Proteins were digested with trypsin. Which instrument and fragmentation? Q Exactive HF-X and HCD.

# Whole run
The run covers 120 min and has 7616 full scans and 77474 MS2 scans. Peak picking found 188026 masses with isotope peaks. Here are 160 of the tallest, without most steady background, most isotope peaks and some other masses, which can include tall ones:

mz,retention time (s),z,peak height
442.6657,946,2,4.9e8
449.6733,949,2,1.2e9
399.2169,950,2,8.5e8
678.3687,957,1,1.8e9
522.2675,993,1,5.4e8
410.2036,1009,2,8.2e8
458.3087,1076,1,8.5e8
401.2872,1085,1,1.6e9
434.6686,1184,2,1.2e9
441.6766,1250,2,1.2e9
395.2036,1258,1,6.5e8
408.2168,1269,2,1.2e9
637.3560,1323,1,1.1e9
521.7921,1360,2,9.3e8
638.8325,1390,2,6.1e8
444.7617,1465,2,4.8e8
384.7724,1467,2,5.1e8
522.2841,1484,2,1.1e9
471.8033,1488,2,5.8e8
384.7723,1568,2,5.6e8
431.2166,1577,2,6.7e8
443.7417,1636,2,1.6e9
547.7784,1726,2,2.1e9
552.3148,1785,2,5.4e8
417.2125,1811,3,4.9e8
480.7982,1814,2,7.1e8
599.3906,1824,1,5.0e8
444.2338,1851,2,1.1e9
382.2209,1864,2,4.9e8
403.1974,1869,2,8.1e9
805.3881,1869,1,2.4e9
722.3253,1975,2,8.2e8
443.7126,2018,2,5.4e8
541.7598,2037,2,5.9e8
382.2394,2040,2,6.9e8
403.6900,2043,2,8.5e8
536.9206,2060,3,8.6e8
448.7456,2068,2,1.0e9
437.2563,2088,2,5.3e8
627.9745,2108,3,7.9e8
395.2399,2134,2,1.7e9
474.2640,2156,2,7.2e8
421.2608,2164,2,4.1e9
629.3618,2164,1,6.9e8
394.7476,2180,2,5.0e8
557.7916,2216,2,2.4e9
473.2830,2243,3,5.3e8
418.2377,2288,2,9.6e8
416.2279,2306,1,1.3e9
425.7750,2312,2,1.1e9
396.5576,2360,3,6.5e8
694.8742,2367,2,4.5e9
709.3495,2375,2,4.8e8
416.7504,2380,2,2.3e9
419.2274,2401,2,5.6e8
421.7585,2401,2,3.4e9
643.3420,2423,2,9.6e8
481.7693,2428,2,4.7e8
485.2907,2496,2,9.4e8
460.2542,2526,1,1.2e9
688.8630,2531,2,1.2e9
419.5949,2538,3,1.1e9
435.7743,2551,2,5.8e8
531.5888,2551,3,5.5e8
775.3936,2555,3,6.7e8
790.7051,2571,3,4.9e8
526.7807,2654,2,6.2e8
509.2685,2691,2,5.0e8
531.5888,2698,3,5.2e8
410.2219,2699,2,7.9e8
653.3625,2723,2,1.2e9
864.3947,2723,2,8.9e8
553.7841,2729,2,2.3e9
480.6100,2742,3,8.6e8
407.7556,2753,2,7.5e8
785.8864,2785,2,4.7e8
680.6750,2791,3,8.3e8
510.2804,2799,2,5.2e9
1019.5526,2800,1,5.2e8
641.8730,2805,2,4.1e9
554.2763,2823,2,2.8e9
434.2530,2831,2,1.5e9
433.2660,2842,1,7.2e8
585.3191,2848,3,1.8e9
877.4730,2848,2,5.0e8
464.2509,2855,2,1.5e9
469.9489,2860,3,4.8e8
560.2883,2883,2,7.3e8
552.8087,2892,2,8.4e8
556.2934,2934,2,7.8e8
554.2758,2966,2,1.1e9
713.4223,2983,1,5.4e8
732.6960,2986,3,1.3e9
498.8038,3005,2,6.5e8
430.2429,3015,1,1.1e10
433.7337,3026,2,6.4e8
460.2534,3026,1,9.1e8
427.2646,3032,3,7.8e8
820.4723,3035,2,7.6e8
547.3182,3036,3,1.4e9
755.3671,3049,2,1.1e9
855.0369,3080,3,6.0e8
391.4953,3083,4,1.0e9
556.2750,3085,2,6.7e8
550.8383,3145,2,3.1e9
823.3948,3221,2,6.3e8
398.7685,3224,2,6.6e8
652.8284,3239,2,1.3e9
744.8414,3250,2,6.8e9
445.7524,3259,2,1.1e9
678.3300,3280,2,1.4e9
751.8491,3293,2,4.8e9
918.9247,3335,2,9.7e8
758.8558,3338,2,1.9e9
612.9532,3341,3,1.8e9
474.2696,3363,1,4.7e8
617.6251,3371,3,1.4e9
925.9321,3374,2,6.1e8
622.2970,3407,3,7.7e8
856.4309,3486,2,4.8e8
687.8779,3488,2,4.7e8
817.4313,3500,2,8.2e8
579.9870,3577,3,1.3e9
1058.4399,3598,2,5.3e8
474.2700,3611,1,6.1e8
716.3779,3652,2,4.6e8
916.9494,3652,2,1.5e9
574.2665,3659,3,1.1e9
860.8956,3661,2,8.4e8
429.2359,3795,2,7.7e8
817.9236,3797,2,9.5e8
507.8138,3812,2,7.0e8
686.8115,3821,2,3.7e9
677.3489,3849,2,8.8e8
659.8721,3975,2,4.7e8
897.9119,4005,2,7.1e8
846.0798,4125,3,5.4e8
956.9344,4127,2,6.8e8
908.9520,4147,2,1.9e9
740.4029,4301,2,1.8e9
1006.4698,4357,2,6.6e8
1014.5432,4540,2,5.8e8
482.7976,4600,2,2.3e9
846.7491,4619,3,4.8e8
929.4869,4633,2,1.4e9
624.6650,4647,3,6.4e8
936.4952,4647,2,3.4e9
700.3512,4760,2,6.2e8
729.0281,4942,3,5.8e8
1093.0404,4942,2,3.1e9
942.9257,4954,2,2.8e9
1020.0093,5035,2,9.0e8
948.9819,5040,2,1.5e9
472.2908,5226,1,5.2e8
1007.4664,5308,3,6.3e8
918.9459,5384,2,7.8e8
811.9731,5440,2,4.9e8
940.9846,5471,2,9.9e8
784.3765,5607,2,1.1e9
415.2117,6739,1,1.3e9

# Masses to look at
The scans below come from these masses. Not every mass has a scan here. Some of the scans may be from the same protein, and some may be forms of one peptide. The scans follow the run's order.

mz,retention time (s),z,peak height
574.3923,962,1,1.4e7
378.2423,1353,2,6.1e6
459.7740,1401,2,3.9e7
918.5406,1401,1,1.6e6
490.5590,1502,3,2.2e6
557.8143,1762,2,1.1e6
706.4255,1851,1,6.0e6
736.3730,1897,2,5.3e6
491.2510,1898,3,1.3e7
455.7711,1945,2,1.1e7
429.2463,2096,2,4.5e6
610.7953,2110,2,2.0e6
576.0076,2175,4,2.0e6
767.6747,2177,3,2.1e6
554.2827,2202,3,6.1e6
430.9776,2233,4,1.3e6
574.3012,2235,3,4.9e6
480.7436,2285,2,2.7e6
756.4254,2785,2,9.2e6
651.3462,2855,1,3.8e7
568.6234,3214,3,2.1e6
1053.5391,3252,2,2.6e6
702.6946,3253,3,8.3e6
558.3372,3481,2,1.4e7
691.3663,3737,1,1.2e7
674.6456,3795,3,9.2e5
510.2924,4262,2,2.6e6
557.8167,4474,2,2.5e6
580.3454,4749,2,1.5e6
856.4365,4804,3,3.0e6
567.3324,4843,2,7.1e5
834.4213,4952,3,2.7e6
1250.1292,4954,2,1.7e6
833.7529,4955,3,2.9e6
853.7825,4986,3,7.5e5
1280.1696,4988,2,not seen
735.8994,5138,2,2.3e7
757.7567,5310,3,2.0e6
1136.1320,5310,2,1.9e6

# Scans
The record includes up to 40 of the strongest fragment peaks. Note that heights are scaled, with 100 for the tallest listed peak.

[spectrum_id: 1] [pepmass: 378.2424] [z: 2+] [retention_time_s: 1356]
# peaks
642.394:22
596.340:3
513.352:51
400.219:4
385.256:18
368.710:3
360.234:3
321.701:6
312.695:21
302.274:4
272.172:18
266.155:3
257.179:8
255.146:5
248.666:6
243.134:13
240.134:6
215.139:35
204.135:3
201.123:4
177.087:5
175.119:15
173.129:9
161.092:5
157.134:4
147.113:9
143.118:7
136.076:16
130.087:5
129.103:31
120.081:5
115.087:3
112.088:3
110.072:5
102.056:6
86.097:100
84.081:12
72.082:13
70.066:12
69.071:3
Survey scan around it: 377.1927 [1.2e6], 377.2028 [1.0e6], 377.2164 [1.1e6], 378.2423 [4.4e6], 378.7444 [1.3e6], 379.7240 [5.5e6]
Peak annotations: no ion series assigned
Likeliest peptide: unassigned

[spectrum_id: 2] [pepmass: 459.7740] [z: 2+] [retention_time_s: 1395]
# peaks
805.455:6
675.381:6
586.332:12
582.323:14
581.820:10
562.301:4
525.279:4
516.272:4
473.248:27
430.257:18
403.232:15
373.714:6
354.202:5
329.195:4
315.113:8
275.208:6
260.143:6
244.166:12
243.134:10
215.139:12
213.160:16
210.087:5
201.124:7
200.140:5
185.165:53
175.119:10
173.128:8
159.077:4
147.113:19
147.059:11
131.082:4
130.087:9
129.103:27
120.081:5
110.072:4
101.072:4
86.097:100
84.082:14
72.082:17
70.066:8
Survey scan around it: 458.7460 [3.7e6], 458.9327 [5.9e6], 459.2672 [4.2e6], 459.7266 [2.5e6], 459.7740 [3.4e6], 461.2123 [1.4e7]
Peak annotations: y1 at 147.113; y2 at 244.166; y6 at 805.455; y6^2+ at 403.232; b2 at 243.134; b4 at 562.301; b5 at 675.381; y1-H2O at 129.103; y1-NH3 at 130.087; a2 at 215.139; imm. P at 70.066; imm. K-NH3 at 84.082; imm. L/I at 86.097
Likeliest peptide: IEYRIPK
Estimated probability: 98%

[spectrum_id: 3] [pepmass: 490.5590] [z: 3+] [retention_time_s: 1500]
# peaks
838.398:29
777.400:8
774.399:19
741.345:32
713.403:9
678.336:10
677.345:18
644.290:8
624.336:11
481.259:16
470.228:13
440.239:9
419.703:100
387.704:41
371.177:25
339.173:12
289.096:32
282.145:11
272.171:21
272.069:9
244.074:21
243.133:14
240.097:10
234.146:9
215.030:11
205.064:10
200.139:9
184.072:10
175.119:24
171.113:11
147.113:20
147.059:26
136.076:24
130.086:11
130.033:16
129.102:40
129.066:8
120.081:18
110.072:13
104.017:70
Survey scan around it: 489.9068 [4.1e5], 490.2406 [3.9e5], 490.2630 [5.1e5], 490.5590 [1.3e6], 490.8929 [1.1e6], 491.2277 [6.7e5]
Peak annotations: y1 at 175.119; y4 at 440.239; y6 at 644.290; y7 at 741.345; y7^2+ at 371.177; y8 at 838.398; y8^2+ at 419.703; y9^2+ at 470.228; b2 at 289.096; y7-CH4SO at 677.345; y8-CH4SO at 774.399; y8-CH4SO^2+ at 387.704; b2-NH3 at 272.069; a1 at 147.059; imm. H at 110.072
Likeliest peptide: C(pam)NIETPPGM(ox)HGAR
Estimated probability: 70%

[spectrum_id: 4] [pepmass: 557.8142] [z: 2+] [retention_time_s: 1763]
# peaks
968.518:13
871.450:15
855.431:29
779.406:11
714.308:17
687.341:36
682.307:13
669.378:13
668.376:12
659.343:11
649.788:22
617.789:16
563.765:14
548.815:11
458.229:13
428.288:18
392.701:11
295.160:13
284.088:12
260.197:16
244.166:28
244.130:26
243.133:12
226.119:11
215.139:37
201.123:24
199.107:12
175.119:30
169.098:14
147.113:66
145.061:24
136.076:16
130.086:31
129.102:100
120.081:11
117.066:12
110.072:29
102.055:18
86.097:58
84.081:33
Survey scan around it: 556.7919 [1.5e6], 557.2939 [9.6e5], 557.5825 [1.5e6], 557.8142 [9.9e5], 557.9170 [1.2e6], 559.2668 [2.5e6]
Peak annotations: y1 at 147.113; y2 at 260.197; y4 at 428.288; b7 at 687.341; b8^2+ at 392.701; b9 at 855.431; b10 at 968.518; y1-H2O at 129.102; y1-NH3 at 130.086; a1 at 102.055; a7 at 659.343; imm. K-NH3 at 84.081; imm. L/I at 86.097
Likeliest peptide: ERGGSSLPALK
Estimated probability: 80%

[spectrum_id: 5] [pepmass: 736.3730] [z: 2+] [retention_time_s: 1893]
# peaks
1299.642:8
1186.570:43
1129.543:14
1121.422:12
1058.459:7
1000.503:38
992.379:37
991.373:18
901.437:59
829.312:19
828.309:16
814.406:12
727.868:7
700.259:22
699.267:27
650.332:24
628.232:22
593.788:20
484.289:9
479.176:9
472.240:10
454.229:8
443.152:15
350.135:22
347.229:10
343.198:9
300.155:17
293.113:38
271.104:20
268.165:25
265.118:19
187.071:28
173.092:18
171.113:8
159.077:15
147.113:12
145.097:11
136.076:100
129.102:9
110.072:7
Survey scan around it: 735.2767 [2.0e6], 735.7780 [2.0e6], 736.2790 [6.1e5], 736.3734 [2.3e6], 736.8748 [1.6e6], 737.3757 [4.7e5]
Peak annotations: y1 at 147.113; y3 at 347.229; y4 at 484.289; y7 at 814.406; y8 at 901.437; y9 at 1000.503; y10 at 1129.543; y11 at 1186.570; y11^2+ at 593.788; y12 at 1299.642; y12^2+ at 650.332; b2 at 173.092; b4 at 343.198; b5 at 472.240; y1-H2O at 129.102; b3-H2O at 268.165; b5-H2O at 454.229; a2 at 145.097; int(GE-CO) at 159.077; int(LG) at 171.113; int(GE) at 187.071; int(LGE) at 300.155; imm. H at 110.072
Likeliest peptide: ATLGEVSNSEHSLK
Estimated probability: 99%

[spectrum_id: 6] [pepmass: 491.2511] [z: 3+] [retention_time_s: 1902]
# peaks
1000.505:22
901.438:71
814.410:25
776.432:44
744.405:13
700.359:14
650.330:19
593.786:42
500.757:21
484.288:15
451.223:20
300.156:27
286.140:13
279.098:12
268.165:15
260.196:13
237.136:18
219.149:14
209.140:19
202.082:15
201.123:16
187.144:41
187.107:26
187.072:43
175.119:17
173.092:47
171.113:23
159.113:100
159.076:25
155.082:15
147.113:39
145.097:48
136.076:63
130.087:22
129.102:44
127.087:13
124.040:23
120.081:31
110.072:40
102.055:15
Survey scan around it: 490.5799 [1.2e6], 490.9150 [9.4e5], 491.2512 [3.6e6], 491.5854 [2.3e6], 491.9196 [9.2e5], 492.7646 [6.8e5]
The same neutral mass as scan 5, in a different charge state and at about the same time. The peaks in common include scan 5's b2, y1, y4, y7, y8, y9, y11^2+ and y12^2+.
Peak annotations: y1 at 147.113; y2 at 260.196; y4 at 484.288; y6 at 700.359; y7 at 814.410; y8 at 901.438; y8^2+ at 451.223; y9 at 1000.505; y9^2+ at 500.757; y11^2+ at 593.786; y12^2+ at 650.330; b2 at 173.092; y1-H2O at 129.102; y1-NH3 at 130.087; b2-H2O at 155.082; b3-H2O at 268.165; a2 at 145.097; int(GE-CO) at 159.076; int(VS-CO) at 159.113; int(LG) at 171.113; int(GE) at 187.072; int(VS) at 187.107; int(SL) at 201.123; int(SN) at 202.082; int(GEV) at 286.140; int(LGE) at 300.156; imm. E at 102.055; imm. H at 110.072
Likeliest peptide: ATLGEVSNSEHSLK
Estimated probability: 99%

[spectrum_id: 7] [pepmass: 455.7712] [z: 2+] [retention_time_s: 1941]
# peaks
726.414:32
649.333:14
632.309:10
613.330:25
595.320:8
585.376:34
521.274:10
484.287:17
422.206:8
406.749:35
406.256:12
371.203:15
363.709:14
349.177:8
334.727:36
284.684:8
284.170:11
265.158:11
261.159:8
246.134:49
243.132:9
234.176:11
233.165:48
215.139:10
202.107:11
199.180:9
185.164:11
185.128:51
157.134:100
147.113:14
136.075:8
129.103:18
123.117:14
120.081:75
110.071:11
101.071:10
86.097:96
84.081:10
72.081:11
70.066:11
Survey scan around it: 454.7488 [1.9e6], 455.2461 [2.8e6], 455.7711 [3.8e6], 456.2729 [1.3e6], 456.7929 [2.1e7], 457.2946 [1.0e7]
Peak annotations: y1 at 147.113; y2 at 284.170; y4 at 484.287; y5 at 613.330; y6 at 726.414; y6^2+ at 363.709; b2 at 185.128; y1-H2O at 129.103; y5-H2O at 595.320; a2 at 157.134; int(LE-CO) at 215.139; int(LE) at 243.132; imm. V at 72.081; imm. K-NH3 at 84.081; imm. L/I at 86.097; imm. H at 110.071
Likeliest peptide: ALLEVTHK
Estimated probability: 99%

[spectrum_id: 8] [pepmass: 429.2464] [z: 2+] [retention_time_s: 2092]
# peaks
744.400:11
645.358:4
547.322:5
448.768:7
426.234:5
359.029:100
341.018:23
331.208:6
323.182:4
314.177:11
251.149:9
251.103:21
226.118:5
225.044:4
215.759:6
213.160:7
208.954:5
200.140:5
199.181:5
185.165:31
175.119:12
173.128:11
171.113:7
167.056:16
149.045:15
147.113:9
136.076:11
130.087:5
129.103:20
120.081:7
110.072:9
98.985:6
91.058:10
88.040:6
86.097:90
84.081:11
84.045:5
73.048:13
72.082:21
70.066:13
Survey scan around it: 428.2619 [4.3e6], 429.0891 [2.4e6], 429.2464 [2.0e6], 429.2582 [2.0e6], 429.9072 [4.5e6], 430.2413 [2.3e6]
Peak annotations: y1 at 175.119; y3 at 331.208; y7 at 744.400; b2 at 171.113; y3-NH3 at 314.177; imm. V at 72.082; imm. E-H2O at 84.045; imm. L/I at 86.097
Likeliest peptide: IGENIGVR
Estimated probability: 95%

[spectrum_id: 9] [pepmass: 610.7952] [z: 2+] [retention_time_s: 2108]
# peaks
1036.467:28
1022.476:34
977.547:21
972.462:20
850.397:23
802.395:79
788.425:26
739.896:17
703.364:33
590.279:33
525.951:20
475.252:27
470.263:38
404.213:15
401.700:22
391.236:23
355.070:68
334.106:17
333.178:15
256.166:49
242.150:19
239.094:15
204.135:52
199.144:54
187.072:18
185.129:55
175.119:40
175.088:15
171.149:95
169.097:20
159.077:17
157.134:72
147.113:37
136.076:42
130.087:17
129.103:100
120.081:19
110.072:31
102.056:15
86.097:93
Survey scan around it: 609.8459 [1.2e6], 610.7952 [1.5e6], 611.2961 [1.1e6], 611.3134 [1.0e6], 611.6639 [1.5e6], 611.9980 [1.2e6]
Peak annotations: y1 at 147.113; y2 at 204.135; y3 at 333.178; y4 at 404.213; y5 at 475.252; y6 at 590.279; y7 at 703.364; y8 at 850.397; y10 at 1036.467; b2 at 185.129; b3 at 242.150; y1-H2O at 129.103; y1-NH3 at 130.087; y10-CH4SO at 972.462; a2 at 157.134; int(GEM(ox)) at 334.106; imm. L/I at 86.097; imm. E at 102.056
Likeliest peptide: LAGEM(ox)LDAAEGK
Estimated probability: 99%

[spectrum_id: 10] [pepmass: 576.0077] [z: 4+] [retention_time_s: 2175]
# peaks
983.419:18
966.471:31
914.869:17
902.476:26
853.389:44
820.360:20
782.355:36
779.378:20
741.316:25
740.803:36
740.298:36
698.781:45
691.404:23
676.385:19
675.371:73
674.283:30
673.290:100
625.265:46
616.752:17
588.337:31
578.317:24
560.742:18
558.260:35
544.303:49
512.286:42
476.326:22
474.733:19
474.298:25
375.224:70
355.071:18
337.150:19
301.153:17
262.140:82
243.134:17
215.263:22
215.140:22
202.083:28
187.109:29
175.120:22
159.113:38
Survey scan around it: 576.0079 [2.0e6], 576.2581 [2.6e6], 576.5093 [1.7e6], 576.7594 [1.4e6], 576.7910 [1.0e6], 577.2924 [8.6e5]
Peak annotations: y2 at 262.140; y3 at 375.224; y4 at 474.298; y5 at 588.337; y6 at 675.371; b5 at 558.260; b6 at 673.290; b6^2+ at 337.150; b7 at 820.360; b8 at 983.419; b9^2+ at 560.742; b10^2+ at 625.265; b11^2+ at 698.781; b10-NH3^2+ at 616.752; b12-H2O^2+ at 740.298; b12-NH3^2+ at 740.803; int(SN) at 202.083; int(SNV) at 301.153
Likeliest peptide: TREGNDFYHEM(ox)TESNVIDK
Estimated probability: 99%

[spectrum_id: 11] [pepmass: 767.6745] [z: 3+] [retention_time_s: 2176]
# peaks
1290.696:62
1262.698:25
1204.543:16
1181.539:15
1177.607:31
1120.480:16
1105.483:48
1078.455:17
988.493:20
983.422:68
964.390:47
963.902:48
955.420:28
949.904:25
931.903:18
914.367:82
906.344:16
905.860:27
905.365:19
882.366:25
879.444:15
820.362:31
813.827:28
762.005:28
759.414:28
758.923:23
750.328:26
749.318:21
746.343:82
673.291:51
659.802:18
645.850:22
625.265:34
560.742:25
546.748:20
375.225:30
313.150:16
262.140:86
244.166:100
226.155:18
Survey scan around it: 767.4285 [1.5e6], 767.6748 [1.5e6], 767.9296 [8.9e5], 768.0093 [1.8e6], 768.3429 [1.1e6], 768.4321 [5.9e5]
The same neutral mass as scan 10, at another charge and at about the same time. Recurring here: that scan's b6, b7, b8, b9^2+, b10^2+, y2 and y3.
Peak annotations: y2 at 262.140; y3 at 375.225; y10 at 1181.539; y11^2+ at 659.802; b6 at 673.291; b7 at 820.362; b8 at 983.422; b9 at 1120.480; b9^2+ at 560.742; b10^2+ at 625.265; b13^2+ at 813.827; b15^2+ at 914.367; b16^2+ at 963.902; y9-CH4SO at 988.493; b15-H2O^2+ at 905.365; b15-NH3^2+ at 905.860; precursor-CH4SO^3+ at 746.343; precursor-NH3^3+ at 762.005
Likeliest peptide: TREGNDFYHEM(ox)TESNVIDK
Estimated probability: 99%

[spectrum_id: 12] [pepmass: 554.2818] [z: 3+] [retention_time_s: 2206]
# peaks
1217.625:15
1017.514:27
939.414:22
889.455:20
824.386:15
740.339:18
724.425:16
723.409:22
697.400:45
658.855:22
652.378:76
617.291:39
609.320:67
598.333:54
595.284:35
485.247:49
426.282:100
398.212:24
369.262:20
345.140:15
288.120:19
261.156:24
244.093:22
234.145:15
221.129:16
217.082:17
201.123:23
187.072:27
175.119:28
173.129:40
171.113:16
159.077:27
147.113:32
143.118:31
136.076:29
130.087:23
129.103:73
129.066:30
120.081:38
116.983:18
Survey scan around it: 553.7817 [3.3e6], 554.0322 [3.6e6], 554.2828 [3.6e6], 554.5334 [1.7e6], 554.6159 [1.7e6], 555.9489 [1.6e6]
Peak annotations: y1 at 147.113; y2 at 234.145; y7 at 889.455; y8 at 1017.514; y10 at 1217.625; y10^2+ at 609.320; y11^2+ at 658.855; b2 at 129.066; b3 at 244.093; b4 at 345.140; y1-H2O at 129.103; y1-NH3 at 130.087
Likeliest peptide: AGDTVSIQEC(cam)RPLSK
Estimated probability: 99%

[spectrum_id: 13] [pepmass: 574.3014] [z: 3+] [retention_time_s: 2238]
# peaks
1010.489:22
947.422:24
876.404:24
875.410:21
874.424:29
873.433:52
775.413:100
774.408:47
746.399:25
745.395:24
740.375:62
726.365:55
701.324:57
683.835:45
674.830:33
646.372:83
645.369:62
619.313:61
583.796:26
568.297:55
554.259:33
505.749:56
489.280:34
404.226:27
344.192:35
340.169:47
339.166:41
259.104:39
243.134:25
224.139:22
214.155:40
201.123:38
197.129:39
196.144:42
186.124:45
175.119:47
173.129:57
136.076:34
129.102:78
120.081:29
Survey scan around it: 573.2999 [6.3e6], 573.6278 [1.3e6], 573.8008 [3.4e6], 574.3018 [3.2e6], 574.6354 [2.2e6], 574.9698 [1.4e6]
Peak annotations: y1 at 175.119; y3 at 404.226; y6 at 726.365; y7 at 873.433; y8 at 1010.489; y8^2+ at 505.749; y10^2+ at 583.796; y11^2+ at 619.313; y12^2+ at 683.835; y13^2+ at 740.375; y12-H2O^2+ at 674.830; b2-H2O at 224.139; a2 at 214.155; precursor-H2O^3+ at 568.297; imm. F at 120.081
Likeliest peptide: QLLEAGVHFGHQTQR
Estimated probability: 99%
Looks chimeric with: SGGGLEGVTAAAR (2+), giving b4 at 259.104; y5 at 489.280; y7 at 645.369; y8 at 774.408

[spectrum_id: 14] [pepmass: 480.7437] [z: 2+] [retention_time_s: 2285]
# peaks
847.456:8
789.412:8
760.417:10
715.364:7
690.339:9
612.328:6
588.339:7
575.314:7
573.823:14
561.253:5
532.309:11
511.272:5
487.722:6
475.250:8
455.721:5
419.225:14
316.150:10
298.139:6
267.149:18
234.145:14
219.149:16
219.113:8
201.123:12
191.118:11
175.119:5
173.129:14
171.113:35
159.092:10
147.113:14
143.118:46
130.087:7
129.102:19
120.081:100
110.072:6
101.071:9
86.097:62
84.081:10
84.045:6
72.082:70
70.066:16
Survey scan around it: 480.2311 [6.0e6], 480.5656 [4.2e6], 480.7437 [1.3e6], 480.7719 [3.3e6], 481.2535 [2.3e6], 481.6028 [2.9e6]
Peak annotations: y1 at 147.113; y4 at 475.250; y5 at 588.339; y1-H2O at 129.102; y1-NH3 at 130.087; y2-NH3 at 201.123; imm. E-H2O at 84.045; imm. K-NH3 at 84.081; imm. L/I at 86.097; imm. Q at 101.071; imm. W at 159.092
Likeliest peptide: EGWIEQAK
Estimated probability: 80%

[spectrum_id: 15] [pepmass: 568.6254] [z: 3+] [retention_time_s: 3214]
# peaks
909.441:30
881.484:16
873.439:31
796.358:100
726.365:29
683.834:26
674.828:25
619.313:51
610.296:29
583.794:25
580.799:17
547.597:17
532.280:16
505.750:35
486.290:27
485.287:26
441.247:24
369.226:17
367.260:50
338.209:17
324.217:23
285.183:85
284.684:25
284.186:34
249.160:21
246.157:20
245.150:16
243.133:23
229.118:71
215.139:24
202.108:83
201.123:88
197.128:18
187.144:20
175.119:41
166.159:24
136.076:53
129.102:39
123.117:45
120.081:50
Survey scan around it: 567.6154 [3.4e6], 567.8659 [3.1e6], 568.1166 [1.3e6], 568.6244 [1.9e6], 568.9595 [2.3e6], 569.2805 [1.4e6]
Relative to scan 13, the neutral mass is about 17.03 Da lighter. Recurring here: that scan's y1, y6, y7, y8^2+, y10^2+, y11^2+ and y12^2+.
Peak annotations: y1 at 175.119; y4 at 532.280; y6 at 726.365; y7 at 873.439; y8^2+ at 505.750; y10^2+ at 583.794; y11^2+ at 619.313; y12^2+ at 683.834; b3 at 338.209; y12-H2O^2+ at 674.828; a2 at 197.128; imm. F at 120.081
Likeliest peptide: (pyro)-QLLEAGVHFGHQTQR
Estimated probability: 99%

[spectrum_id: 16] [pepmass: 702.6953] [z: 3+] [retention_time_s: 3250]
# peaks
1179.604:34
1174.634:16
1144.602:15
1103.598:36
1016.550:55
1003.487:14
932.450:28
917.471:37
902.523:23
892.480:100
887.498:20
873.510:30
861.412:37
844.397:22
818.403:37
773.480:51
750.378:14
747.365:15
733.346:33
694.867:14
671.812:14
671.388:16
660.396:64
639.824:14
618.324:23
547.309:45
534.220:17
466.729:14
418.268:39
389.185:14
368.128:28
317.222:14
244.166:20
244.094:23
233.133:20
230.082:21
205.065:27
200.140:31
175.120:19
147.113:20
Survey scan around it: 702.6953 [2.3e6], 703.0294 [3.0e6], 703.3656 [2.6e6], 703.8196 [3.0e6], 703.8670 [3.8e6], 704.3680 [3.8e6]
Peak annotations: y1 at 147.113; y3 at 317.222; y4 at 418.268; y5 at 547.309; y6 at 660.396; y7 at 773.480; y8 at 902.523; y10 at 1103.598; y11 at 1174.634; b2 at 200.140; b6 at 618.324; b8 at 861.412; b9 at 932.450; b9^2+ at 466.729; b10 at 1003.487; int(DQ) at 244.094; int(PSYAD) at 534.220
Likeliest peptide: KAPSYADQAASNELLETGIK
Estimated probability: 99%

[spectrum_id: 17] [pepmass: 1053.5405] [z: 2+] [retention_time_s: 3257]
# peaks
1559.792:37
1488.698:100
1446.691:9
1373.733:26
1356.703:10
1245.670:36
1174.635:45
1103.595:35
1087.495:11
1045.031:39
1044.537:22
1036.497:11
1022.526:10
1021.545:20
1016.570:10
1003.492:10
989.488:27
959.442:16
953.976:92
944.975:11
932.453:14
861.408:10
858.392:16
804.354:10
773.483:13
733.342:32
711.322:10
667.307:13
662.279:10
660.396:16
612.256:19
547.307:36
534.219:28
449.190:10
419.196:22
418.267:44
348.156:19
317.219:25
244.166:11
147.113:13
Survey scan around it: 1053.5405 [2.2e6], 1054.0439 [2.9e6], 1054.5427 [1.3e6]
The same neutral mass as scan 16, at another charge and at about the same time. The peaks in common include scan 16's y1, y3, y4, y5, y6, y7, y10 and y11.
Peak annotations: y1 at 147.113; y3 at 317.219; y4 at 418.267; y5 at 547.307; y6 at 660.396; y7 at 773.483; y9 at 1016.570; y10 at 1103.595; y11 at 1174.635; y12 at 1245.670; y13 at 1373.733; y18^2+ at 953.976; y19^2+ at 989.488; b7 at 733.342; b8 at 861.408; b9 at 932.453; b10 at 1003.492; b13^2+ at 667.307; b14 at 1446.691; b15 at 1559.792; y13-NH3 at 1356.703; y18-H2O^2+ at 944.975; precursor-H2O^2+ at 1044.537; precursor-NH3^2+ at 1045.031; int(PSY) at 348.156; int(APSY) at 419.196; int(PSYAD) at 534.219; int(PSYADQ) at 662.279
Likeliest peptide: KAPSYADQAASNELLETGIK
Estimated probability: 99%

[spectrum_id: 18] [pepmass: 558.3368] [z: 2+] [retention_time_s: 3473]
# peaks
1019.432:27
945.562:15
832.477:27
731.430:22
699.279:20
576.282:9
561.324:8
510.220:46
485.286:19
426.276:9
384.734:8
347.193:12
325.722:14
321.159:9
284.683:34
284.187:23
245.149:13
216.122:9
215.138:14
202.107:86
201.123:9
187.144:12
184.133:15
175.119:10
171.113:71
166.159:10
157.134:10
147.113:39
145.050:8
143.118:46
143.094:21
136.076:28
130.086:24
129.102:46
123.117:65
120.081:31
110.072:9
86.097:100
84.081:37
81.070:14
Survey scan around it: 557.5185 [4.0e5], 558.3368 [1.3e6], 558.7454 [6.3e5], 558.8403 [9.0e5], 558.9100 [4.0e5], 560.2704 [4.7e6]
Peak annotations: y1 at 147.113; y3 at 347.193; y5 at 561.324; y7 at 731.430; y8 at 832.477; y9 at 945.562; b2 at 171.113; y1-H2O at 129.102; y1-NH3 at 130.086; a2 at 143.118; imm. K-NH3 at 84.081; imm. L/I at 86.097
Likeliest peptide: VALTGLTIAEK
Estimated probability: 99%

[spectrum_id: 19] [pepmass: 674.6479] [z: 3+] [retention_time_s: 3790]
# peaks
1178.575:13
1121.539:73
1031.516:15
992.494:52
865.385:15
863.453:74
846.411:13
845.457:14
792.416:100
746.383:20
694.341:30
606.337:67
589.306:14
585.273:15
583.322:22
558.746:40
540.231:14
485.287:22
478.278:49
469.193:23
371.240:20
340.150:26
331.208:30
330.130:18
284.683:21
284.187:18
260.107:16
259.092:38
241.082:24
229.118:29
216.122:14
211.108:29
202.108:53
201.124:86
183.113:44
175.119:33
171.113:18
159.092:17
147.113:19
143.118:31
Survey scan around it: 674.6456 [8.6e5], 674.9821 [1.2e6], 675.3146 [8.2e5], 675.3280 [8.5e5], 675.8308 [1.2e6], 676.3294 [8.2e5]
Peak annotations: y1 at 147.113; y6 at 694.341; y15^2+ at 846.411; b2 at 260.107
Likeliest peptide: VC(cam)AFVDAEHALDPSYAEK
Estimated probability: 60%
Looks chimeric with: EVEEAWQFGVR (2+), giving y1 at 175.119; b2 at 229.118; y3 at 331.208; y4 at 478.278; y5 at 606.337; y6 at 792.416; y7 at 863.453; y8 at 992.494; y9 at 1121.539

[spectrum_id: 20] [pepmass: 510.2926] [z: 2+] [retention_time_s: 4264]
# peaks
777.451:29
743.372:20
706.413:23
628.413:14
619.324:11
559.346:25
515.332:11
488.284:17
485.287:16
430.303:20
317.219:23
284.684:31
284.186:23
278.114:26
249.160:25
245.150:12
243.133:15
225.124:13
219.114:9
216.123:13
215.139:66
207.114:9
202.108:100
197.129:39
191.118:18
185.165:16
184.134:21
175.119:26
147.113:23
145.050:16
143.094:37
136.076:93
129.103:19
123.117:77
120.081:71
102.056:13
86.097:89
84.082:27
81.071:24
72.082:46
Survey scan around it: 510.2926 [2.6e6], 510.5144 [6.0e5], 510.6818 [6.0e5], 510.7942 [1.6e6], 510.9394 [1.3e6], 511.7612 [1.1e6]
Peak annotations: y1 at 147.113; y3 at 317.219; y4 at 430.303; y5 at 559.346; y6 at 706.413; y7 at 777.451; b2 at 243.133; y1-H2O at 129.103; b2-H2O at 225.124; a1 at 102.056; a2 at 215.139; imm. K-NH3 at 84.082; imm. L/I at 86.097; imm. F at 120.081
Likeliest peptide: ELAFQ(deam)LGLK
Estimated probability: 99%

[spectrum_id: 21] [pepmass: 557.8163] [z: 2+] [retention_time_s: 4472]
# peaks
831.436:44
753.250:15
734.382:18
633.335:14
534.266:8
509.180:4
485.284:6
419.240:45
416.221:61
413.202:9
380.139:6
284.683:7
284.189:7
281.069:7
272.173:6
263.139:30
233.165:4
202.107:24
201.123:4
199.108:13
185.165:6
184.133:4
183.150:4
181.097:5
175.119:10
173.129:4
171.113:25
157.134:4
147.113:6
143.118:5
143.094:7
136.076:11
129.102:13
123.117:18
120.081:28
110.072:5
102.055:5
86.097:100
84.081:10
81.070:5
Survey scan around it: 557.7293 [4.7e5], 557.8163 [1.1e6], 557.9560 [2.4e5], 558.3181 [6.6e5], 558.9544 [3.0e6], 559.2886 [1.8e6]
Peak annotations: y1 at 175.119; y3 at 419.240; y4 at 534.266; y5 at 633.335; y6 at 734.382; y7 at 831.436; y7^2+ at 416.221; b2 at 171.113; a2 at 143.118; int(TV-CO) at 173.129; int(PT-H2O) at 181.097; int(PT) at 199.108; int(TV) at 201.123; int(PTVD) at 413.202; imm. L/I at 86.097; imm. F at 120.081
Likeliest peptide: LGLPTVDPFR
Estimated probability: 99%

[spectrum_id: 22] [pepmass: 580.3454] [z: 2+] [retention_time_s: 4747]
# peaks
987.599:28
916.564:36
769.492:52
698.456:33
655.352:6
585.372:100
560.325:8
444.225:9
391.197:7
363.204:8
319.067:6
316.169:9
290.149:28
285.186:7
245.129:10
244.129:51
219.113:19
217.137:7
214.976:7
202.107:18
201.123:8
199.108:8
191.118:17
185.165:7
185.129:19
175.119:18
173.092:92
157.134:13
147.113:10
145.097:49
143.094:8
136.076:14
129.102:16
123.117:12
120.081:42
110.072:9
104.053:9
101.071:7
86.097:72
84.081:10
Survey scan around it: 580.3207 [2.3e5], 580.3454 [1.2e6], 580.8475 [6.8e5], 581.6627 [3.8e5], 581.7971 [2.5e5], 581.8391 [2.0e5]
Peak annotations: y1 at 175.119; y5 at 585.372; y6 at 698.456; y7 at 769.492; y8 at 916.564; y9 at 987.599; b2 at 173.092; b3 at 244.129; b4 at 391.197; b5-H2O at 444.225; a2 at 145.097; a4 at 363.204; int(AL-CO) at 157.134; int(AL) at 185.129; int(AF-CO) at 191.118; int(LS) at 201.123; int(AF) at 219.113; int(AAF) at 290.149; imm. L/I at 86.097; imm. F at 120.081
Likeliest peptide: TAAFALPLLSR
Estimated probability: 99%

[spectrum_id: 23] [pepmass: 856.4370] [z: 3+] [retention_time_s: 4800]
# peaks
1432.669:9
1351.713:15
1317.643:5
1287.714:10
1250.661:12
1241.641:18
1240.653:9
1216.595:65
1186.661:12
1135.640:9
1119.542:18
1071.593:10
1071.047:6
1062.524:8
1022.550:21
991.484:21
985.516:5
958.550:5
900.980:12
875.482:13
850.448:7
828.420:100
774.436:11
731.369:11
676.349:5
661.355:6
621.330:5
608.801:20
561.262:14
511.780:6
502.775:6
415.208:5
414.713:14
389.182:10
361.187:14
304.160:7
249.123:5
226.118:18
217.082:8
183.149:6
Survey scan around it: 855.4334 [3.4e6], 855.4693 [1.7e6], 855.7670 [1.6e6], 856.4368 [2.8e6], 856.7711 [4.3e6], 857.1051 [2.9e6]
Peak annotations: y5 at 561.262; y7 at 731.369; y8 at 828.420; y8^2+ at 414.713; y9 at 991.484; y10 at 1062.524; y11 at 1119.542; y12 at 1216.595; y12^2+ at 608.801; y13 at 1317.643; y14 at 1432.669; b2 at 304.160; b7 at 875.482; b8 at 1022.550; b8^2+ at 511.780; b10 at 1250.661; b11 at 1351.713; b11^2+ at 676.349; b8-H2O^2+ at 502.775; int(DT) at 217.082; int(PGA) at 226.118; int(TF) at 249.123; int(PGAY) at 389.182
Likeliest peptide: (fo)-FKM(ox)PILTFIDTPGAYPGIGAEER
Estimated probability: 60%

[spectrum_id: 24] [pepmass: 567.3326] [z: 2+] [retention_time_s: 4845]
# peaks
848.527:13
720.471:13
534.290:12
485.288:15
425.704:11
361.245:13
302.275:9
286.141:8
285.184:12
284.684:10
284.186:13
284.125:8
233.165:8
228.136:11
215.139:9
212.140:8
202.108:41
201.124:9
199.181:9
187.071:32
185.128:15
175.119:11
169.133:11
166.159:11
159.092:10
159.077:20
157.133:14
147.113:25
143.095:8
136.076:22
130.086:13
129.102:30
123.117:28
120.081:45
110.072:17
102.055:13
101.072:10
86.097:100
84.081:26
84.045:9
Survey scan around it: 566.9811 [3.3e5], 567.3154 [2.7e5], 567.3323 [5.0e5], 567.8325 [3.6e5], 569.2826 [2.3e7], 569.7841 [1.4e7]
Peak annotations: y1 at 147.113; y3 at 361.245; y6 at 720.471; y7 at 848.527; b2 at 187.071; b3 at 286.141; y1-H2O at 129.102; y1-NH3 at 130.086; a2 at 159.077; int(VT) at 201.124; int(TI) at 215.139; int(VQ) at 228.136; imm. Q-NH3 at 84.045; imm. K-NH3 at 84.081; imm. L/I at 86.097; imm. Q at 101.072; imm. F at 120.081
Likeliest peptide: DAVQFLVTIK
Estimated probability: 99%

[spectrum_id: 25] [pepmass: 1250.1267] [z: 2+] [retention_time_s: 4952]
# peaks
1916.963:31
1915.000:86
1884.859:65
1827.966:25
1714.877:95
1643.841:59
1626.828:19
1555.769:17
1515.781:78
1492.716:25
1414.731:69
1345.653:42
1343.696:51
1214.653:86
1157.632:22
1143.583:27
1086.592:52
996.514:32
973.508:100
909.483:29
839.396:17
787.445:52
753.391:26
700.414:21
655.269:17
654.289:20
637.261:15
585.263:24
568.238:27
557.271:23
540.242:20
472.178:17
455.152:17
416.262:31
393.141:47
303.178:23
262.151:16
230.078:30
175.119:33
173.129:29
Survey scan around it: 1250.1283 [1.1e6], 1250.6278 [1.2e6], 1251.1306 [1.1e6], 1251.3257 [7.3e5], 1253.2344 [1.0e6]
Peak annotations: y1 at 175.119; y2 at 303.178; y3 at 416.262; y6 at 700.414; y7 at 787.445; y9 at 973.508; y10 at 1086.592; y11 at 1157.632; y12 at 1214.653; y13 at 1343.696; y14 at 1414.731
Likeliest peptide: NSNDGVSLAQVAEGALGESGNILQR
Estimated probability: 90%

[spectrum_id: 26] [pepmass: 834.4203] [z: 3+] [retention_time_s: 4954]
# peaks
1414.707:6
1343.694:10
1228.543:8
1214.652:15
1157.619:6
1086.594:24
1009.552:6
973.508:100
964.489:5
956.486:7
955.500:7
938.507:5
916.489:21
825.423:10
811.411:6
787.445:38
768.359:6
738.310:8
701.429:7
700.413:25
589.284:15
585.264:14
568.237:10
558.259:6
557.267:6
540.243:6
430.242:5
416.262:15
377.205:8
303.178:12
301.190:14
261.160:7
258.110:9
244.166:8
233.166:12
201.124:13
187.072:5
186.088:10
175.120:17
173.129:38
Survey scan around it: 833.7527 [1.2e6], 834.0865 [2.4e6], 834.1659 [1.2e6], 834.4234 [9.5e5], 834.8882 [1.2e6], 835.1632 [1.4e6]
Peak annotations: y1 at 175.120; y2 at 303.178; y3 at 416.262; y6 at 700.413; y7 at 787.445; y8 at 916.489; y9 at 973.508; y10 at 1086.594; y11 at 1157.619; y12 at 1214.652; y13 at 1343.694; y9-H2O at 955.500; y9-NH3 at 956.486; int(SL-CO) at 173.129; int(EG) at 187.072; int(SL) at 201.124; int(AEG) at 258.110
Likeliest peptide: NSNDGVSLAQVAEGALGESGNILQR picked at isotope +2
Estimated probability: 95%

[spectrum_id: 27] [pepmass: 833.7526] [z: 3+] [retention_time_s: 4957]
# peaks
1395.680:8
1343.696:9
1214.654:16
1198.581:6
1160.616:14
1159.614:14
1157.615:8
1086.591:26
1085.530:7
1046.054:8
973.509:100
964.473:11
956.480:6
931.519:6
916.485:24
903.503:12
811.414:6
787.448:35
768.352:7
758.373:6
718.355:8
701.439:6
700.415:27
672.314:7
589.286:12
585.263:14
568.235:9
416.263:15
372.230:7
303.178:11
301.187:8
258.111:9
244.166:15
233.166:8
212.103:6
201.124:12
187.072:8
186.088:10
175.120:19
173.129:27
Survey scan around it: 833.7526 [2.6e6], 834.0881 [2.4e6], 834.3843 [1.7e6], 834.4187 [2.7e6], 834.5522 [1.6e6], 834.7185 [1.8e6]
Same neutral mass as scan 25, at another charge and at about the same time. Shared peaks include that scan's y3, y6, y7, y9, y10, y11, y12 and y13.
Peak annotations: y1 at 175.120; y2 at 303.178; y3 at 416.263; y6 at 700.415; y7 at 787.448; y8 at 916.485; y9 at 973.509; y10 at 1086.591; y11 at 1157.615; y12 at 1214.654; y13 at 1343.696; b11 at 1085.530; y9-NH3 at 956.480; int(SL-CO) at 173.129; int(EG) at 187.072; int(SL) at 201.124; int(AEG) at 258.111
Likeliest peptide: NSNDGVSLAQVAEGALGESGNILQR
Estimated probability: 99%

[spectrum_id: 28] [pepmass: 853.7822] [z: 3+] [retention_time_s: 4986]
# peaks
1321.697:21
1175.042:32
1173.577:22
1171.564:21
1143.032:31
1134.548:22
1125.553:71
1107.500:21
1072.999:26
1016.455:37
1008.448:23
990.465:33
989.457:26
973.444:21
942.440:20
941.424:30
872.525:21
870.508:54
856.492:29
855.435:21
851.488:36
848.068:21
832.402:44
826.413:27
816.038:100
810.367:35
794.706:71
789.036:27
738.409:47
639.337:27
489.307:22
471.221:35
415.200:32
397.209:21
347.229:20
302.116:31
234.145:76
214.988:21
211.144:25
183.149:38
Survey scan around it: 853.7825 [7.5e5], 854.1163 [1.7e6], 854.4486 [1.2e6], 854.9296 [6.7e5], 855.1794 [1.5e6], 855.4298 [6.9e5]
Peak annotations: y2 at 234.145; y5 at 639.337; y6 at 738.409; y7 at 851.488; y11 at 1321.697; b4 at 397.209; b11 at 1125.553; int(INEN) at 471.221
Likeliest peptide: AVPER(me)GDLSADINENLIVELYSK
Estimated probability: 10%
Runners-up: AVPERGDLSAD(me)INENLIVELYSK (confidence 10%); AVPERGD(me)LSADINENLIVELYSK (confidence 10%); AVPE(me)RGDLSADINENLIVELYSK (confidence 5%)
Positional isomers that this scan does not fully resolve.

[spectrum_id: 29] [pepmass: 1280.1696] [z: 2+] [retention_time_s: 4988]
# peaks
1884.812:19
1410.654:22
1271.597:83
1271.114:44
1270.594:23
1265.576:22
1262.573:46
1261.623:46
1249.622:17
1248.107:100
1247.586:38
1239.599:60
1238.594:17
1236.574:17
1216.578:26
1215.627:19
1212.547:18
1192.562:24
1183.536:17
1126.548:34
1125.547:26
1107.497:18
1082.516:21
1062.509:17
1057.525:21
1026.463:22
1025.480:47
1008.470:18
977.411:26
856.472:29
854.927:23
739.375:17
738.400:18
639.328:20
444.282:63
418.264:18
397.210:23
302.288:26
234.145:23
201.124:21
Peak annotations: y2 at 234.145; y5 at 639.328; y6 at 738.400; b4 at 397.210; b7 at 739.375; b11 at 1125.547; b16^2+ at 854.927; b11 M+1 at 1126.548
Likeliest peptide: AVPER(me)GDLSADINENLIVELYSK
Estimated probability: 15%
Runners-up: AVPERGD(me)LSADINENLIVELYSK (confidence 15%); AVPE(me)RGDLSADINENLIVELYSK (confidence 10%)
Positional isomers that this scan does not fully resolve.

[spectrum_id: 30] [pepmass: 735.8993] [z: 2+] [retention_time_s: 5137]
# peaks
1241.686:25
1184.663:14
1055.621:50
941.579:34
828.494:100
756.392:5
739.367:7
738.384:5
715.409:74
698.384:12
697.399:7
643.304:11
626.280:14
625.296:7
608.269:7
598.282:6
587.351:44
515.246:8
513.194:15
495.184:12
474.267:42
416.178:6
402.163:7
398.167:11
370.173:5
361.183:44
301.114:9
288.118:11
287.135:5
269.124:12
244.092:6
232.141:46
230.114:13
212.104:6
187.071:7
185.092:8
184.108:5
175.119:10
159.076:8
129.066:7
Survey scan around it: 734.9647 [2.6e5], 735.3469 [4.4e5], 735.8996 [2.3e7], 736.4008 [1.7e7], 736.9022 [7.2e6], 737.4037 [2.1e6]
Peak annotations: y1 at 175.119; y2 at 232.141; y3 at 361.183; y4 at 474.267; y5 at 587.351; y6 at 715.409; y7 at 828.494; y8 at 941.579; y9 at 1055.621; y10 at 1184.663; y11 at 1241.686; b2 at 129.066; b3 at 230.114; b4 at 287.135; b5 at 416.178; b7 at 643.304; b8 at 756.392; y6-H2O at 697.399; y6-NH3 at 698.384; b3-H2O at 212.104; b4-H2O at 269.124; b5-H2O at 398.167; b6-NH3 at 513.194; b7-H2O at 625.296; b7-NH3 at 626.280; b8-H2O at 738.384; b8-NH3 at 739.367; int(TG) at 159.076; int(GE) at 187.071; int(EN) at 244.092; int(TGE) at 288.118; int(GEN) at 301.114; int(TGEN) at 402.163
Likeliest peptide: GATGENLLQLLEGR
Estimated probability: 99%

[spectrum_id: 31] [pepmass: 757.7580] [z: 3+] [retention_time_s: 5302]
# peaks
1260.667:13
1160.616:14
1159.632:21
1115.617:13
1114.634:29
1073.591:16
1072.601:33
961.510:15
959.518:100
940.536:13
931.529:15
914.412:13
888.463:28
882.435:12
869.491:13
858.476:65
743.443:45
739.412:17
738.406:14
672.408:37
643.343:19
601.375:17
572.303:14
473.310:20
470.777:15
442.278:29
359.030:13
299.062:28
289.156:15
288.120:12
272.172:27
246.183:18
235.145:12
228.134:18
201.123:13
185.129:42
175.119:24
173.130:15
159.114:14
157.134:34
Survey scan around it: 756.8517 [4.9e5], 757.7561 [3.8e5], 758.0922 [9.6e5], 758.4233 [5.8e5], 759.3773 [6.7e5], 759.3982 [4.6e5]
Peak annotations: y2 at 246.183; y3^2+ at 173.130; y4 at 473.310; y5 at 601.375; y6 at 672.408; y7 at 743.443; y8 at 858.476; y9 at 959.518; y10 at 1072.601; y11 at 1159.632; y12 at 1260.667; b2 at 185.129; b7 at 643.343; b10 at 940.536; b8-H2O at 738.406; b8-NH3 at 739.412; a2 at 157.134; int(SL) at 201.123; int(LN) at 228.134; int(TDA) at 288.120
Likeliest peptide: LASSGLNIIAATSLTDAAQQVVK
Estimated probability: 99%

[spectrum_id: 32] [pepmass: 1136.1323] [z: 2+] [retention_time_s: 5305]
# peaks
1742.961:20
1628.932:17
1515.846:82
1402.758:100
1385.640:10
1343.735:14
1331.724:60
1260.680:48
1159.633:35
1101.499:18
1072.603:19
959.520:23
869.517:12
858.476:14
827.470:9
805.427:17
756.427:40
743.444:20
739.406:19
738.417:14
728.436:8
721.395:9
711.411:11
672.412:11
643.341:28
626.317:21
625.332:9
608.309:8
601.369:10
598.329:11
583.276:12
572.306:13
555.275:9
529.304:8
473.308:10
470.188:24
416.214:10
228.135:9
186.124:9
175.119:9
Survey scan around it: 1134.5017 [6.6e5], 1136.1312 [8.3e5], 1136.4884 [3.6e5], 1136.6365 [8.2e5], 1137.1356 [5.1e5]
Same neutral mass as scan 31, in a different charge state and at about the same time. The peaks in common include that scan's y5, y6, y7, y8, y9, y10, y11 and y12.
Peak annotations: y4 at 473.308; y5 at 601.369; y6 at 672.412; y7 at 743.444; y8 at 858.476; y9 at 959.520; y10 at 1072.603; y11 at 1159.633; y12 at 1260.680; y13 at 1331.724; y14 at 1402.758; y15 at 1515.846; y16 at 1628.932; y17 at 1742.961; b5 at 416.214; b6 at 529.304; b7 at 643.341; b8 at 756.427; b9 at 869.517; b7-H2O at 625.332; b7-NH3 at 626.317; b8-H2O at 738.417; b8-NH3 at 739.406; a8 at 728.436; int(LN) at 228.135
Likeliest peptide: LASSGLNIIAATSLTDAAQQVVK
Estimated probability: 99%

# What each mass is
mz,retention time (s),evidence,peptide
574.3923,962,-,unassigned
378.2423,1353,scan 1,unassigned
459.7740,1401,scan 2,IEYRIPK
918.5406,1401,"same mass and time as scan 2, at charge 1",IEYRIPK
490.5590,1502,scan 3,C(pam)NIETPPGM(ox)HGAR (uncertain)
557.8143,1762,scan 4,ERGGSSLPALK (uncertain)
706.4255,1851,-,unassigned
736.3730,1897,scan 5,ATLGEVSNSEHSLK
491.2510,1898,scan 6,ATLGEVSNSEHSLK
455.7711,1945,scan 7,ALLEVTHK
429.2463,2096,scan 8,IGENIGVR
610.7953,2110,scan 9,LAGEM(ox)LDAAEGK
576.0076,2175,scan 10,TREGNDFYHEM(ox)TESNVIDK
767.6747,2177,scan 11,TREGNDFYHEM(ox)TESNVIDK
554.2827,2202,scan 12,AGDTVSIQEC(cam)RPLSK
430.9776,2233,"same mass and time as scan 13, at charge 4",QLLEAGVHFGHQTQR
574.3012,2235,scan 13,QLLEAGVHFGHQTQR
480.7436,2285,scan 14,EGWIEQAK (uncertain)
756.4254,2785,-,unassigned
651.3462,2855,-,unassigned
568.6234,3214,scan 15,(pyro)-QLLEAGVHFGHQTQR
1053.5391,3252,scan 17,KAPSYADQAASNELLETGIK
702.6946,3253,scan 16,KAPSYADQAASNELLETGIK
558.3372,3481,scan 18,VALTGLTIAEK
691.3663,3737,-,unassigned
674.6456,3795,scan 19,VC(cam)AFVDAEHALDPSYAEK (uncertain)
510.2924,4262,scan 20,ELAFQ(deam)LGLK
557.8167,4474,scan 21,LGLPTVDPFR
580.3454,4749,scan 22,TAAFALPLLSR
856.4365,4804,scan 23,(fo)-FKM(ox)PILTFIDTPGAYPGIGAEER (uncertain)
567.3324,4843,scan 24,DAVQFLVTIK
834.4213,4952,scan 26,NSNDGVSLAQVAEGALGESGNILQR picked at isotope +2
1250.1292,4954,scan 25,NSNDGVSLAQVAEGALGESGNILQR
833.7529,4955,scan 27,NSNDGVSLAQVAEGALGESGNILQR
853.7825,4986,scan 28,AVPER(me)GDLSADINENLIVELYSK (only a guess)
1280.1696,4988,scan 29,AVPER(me)GDLSADINENLIVELYSK (only a guess)
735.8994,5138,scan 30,GATGENLLQLLEGR
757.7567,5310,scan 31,LASSGLNIIAATSLTDAAQQVVK
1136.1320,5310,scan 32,LASSGLNIIAATSLTDAAQQVVK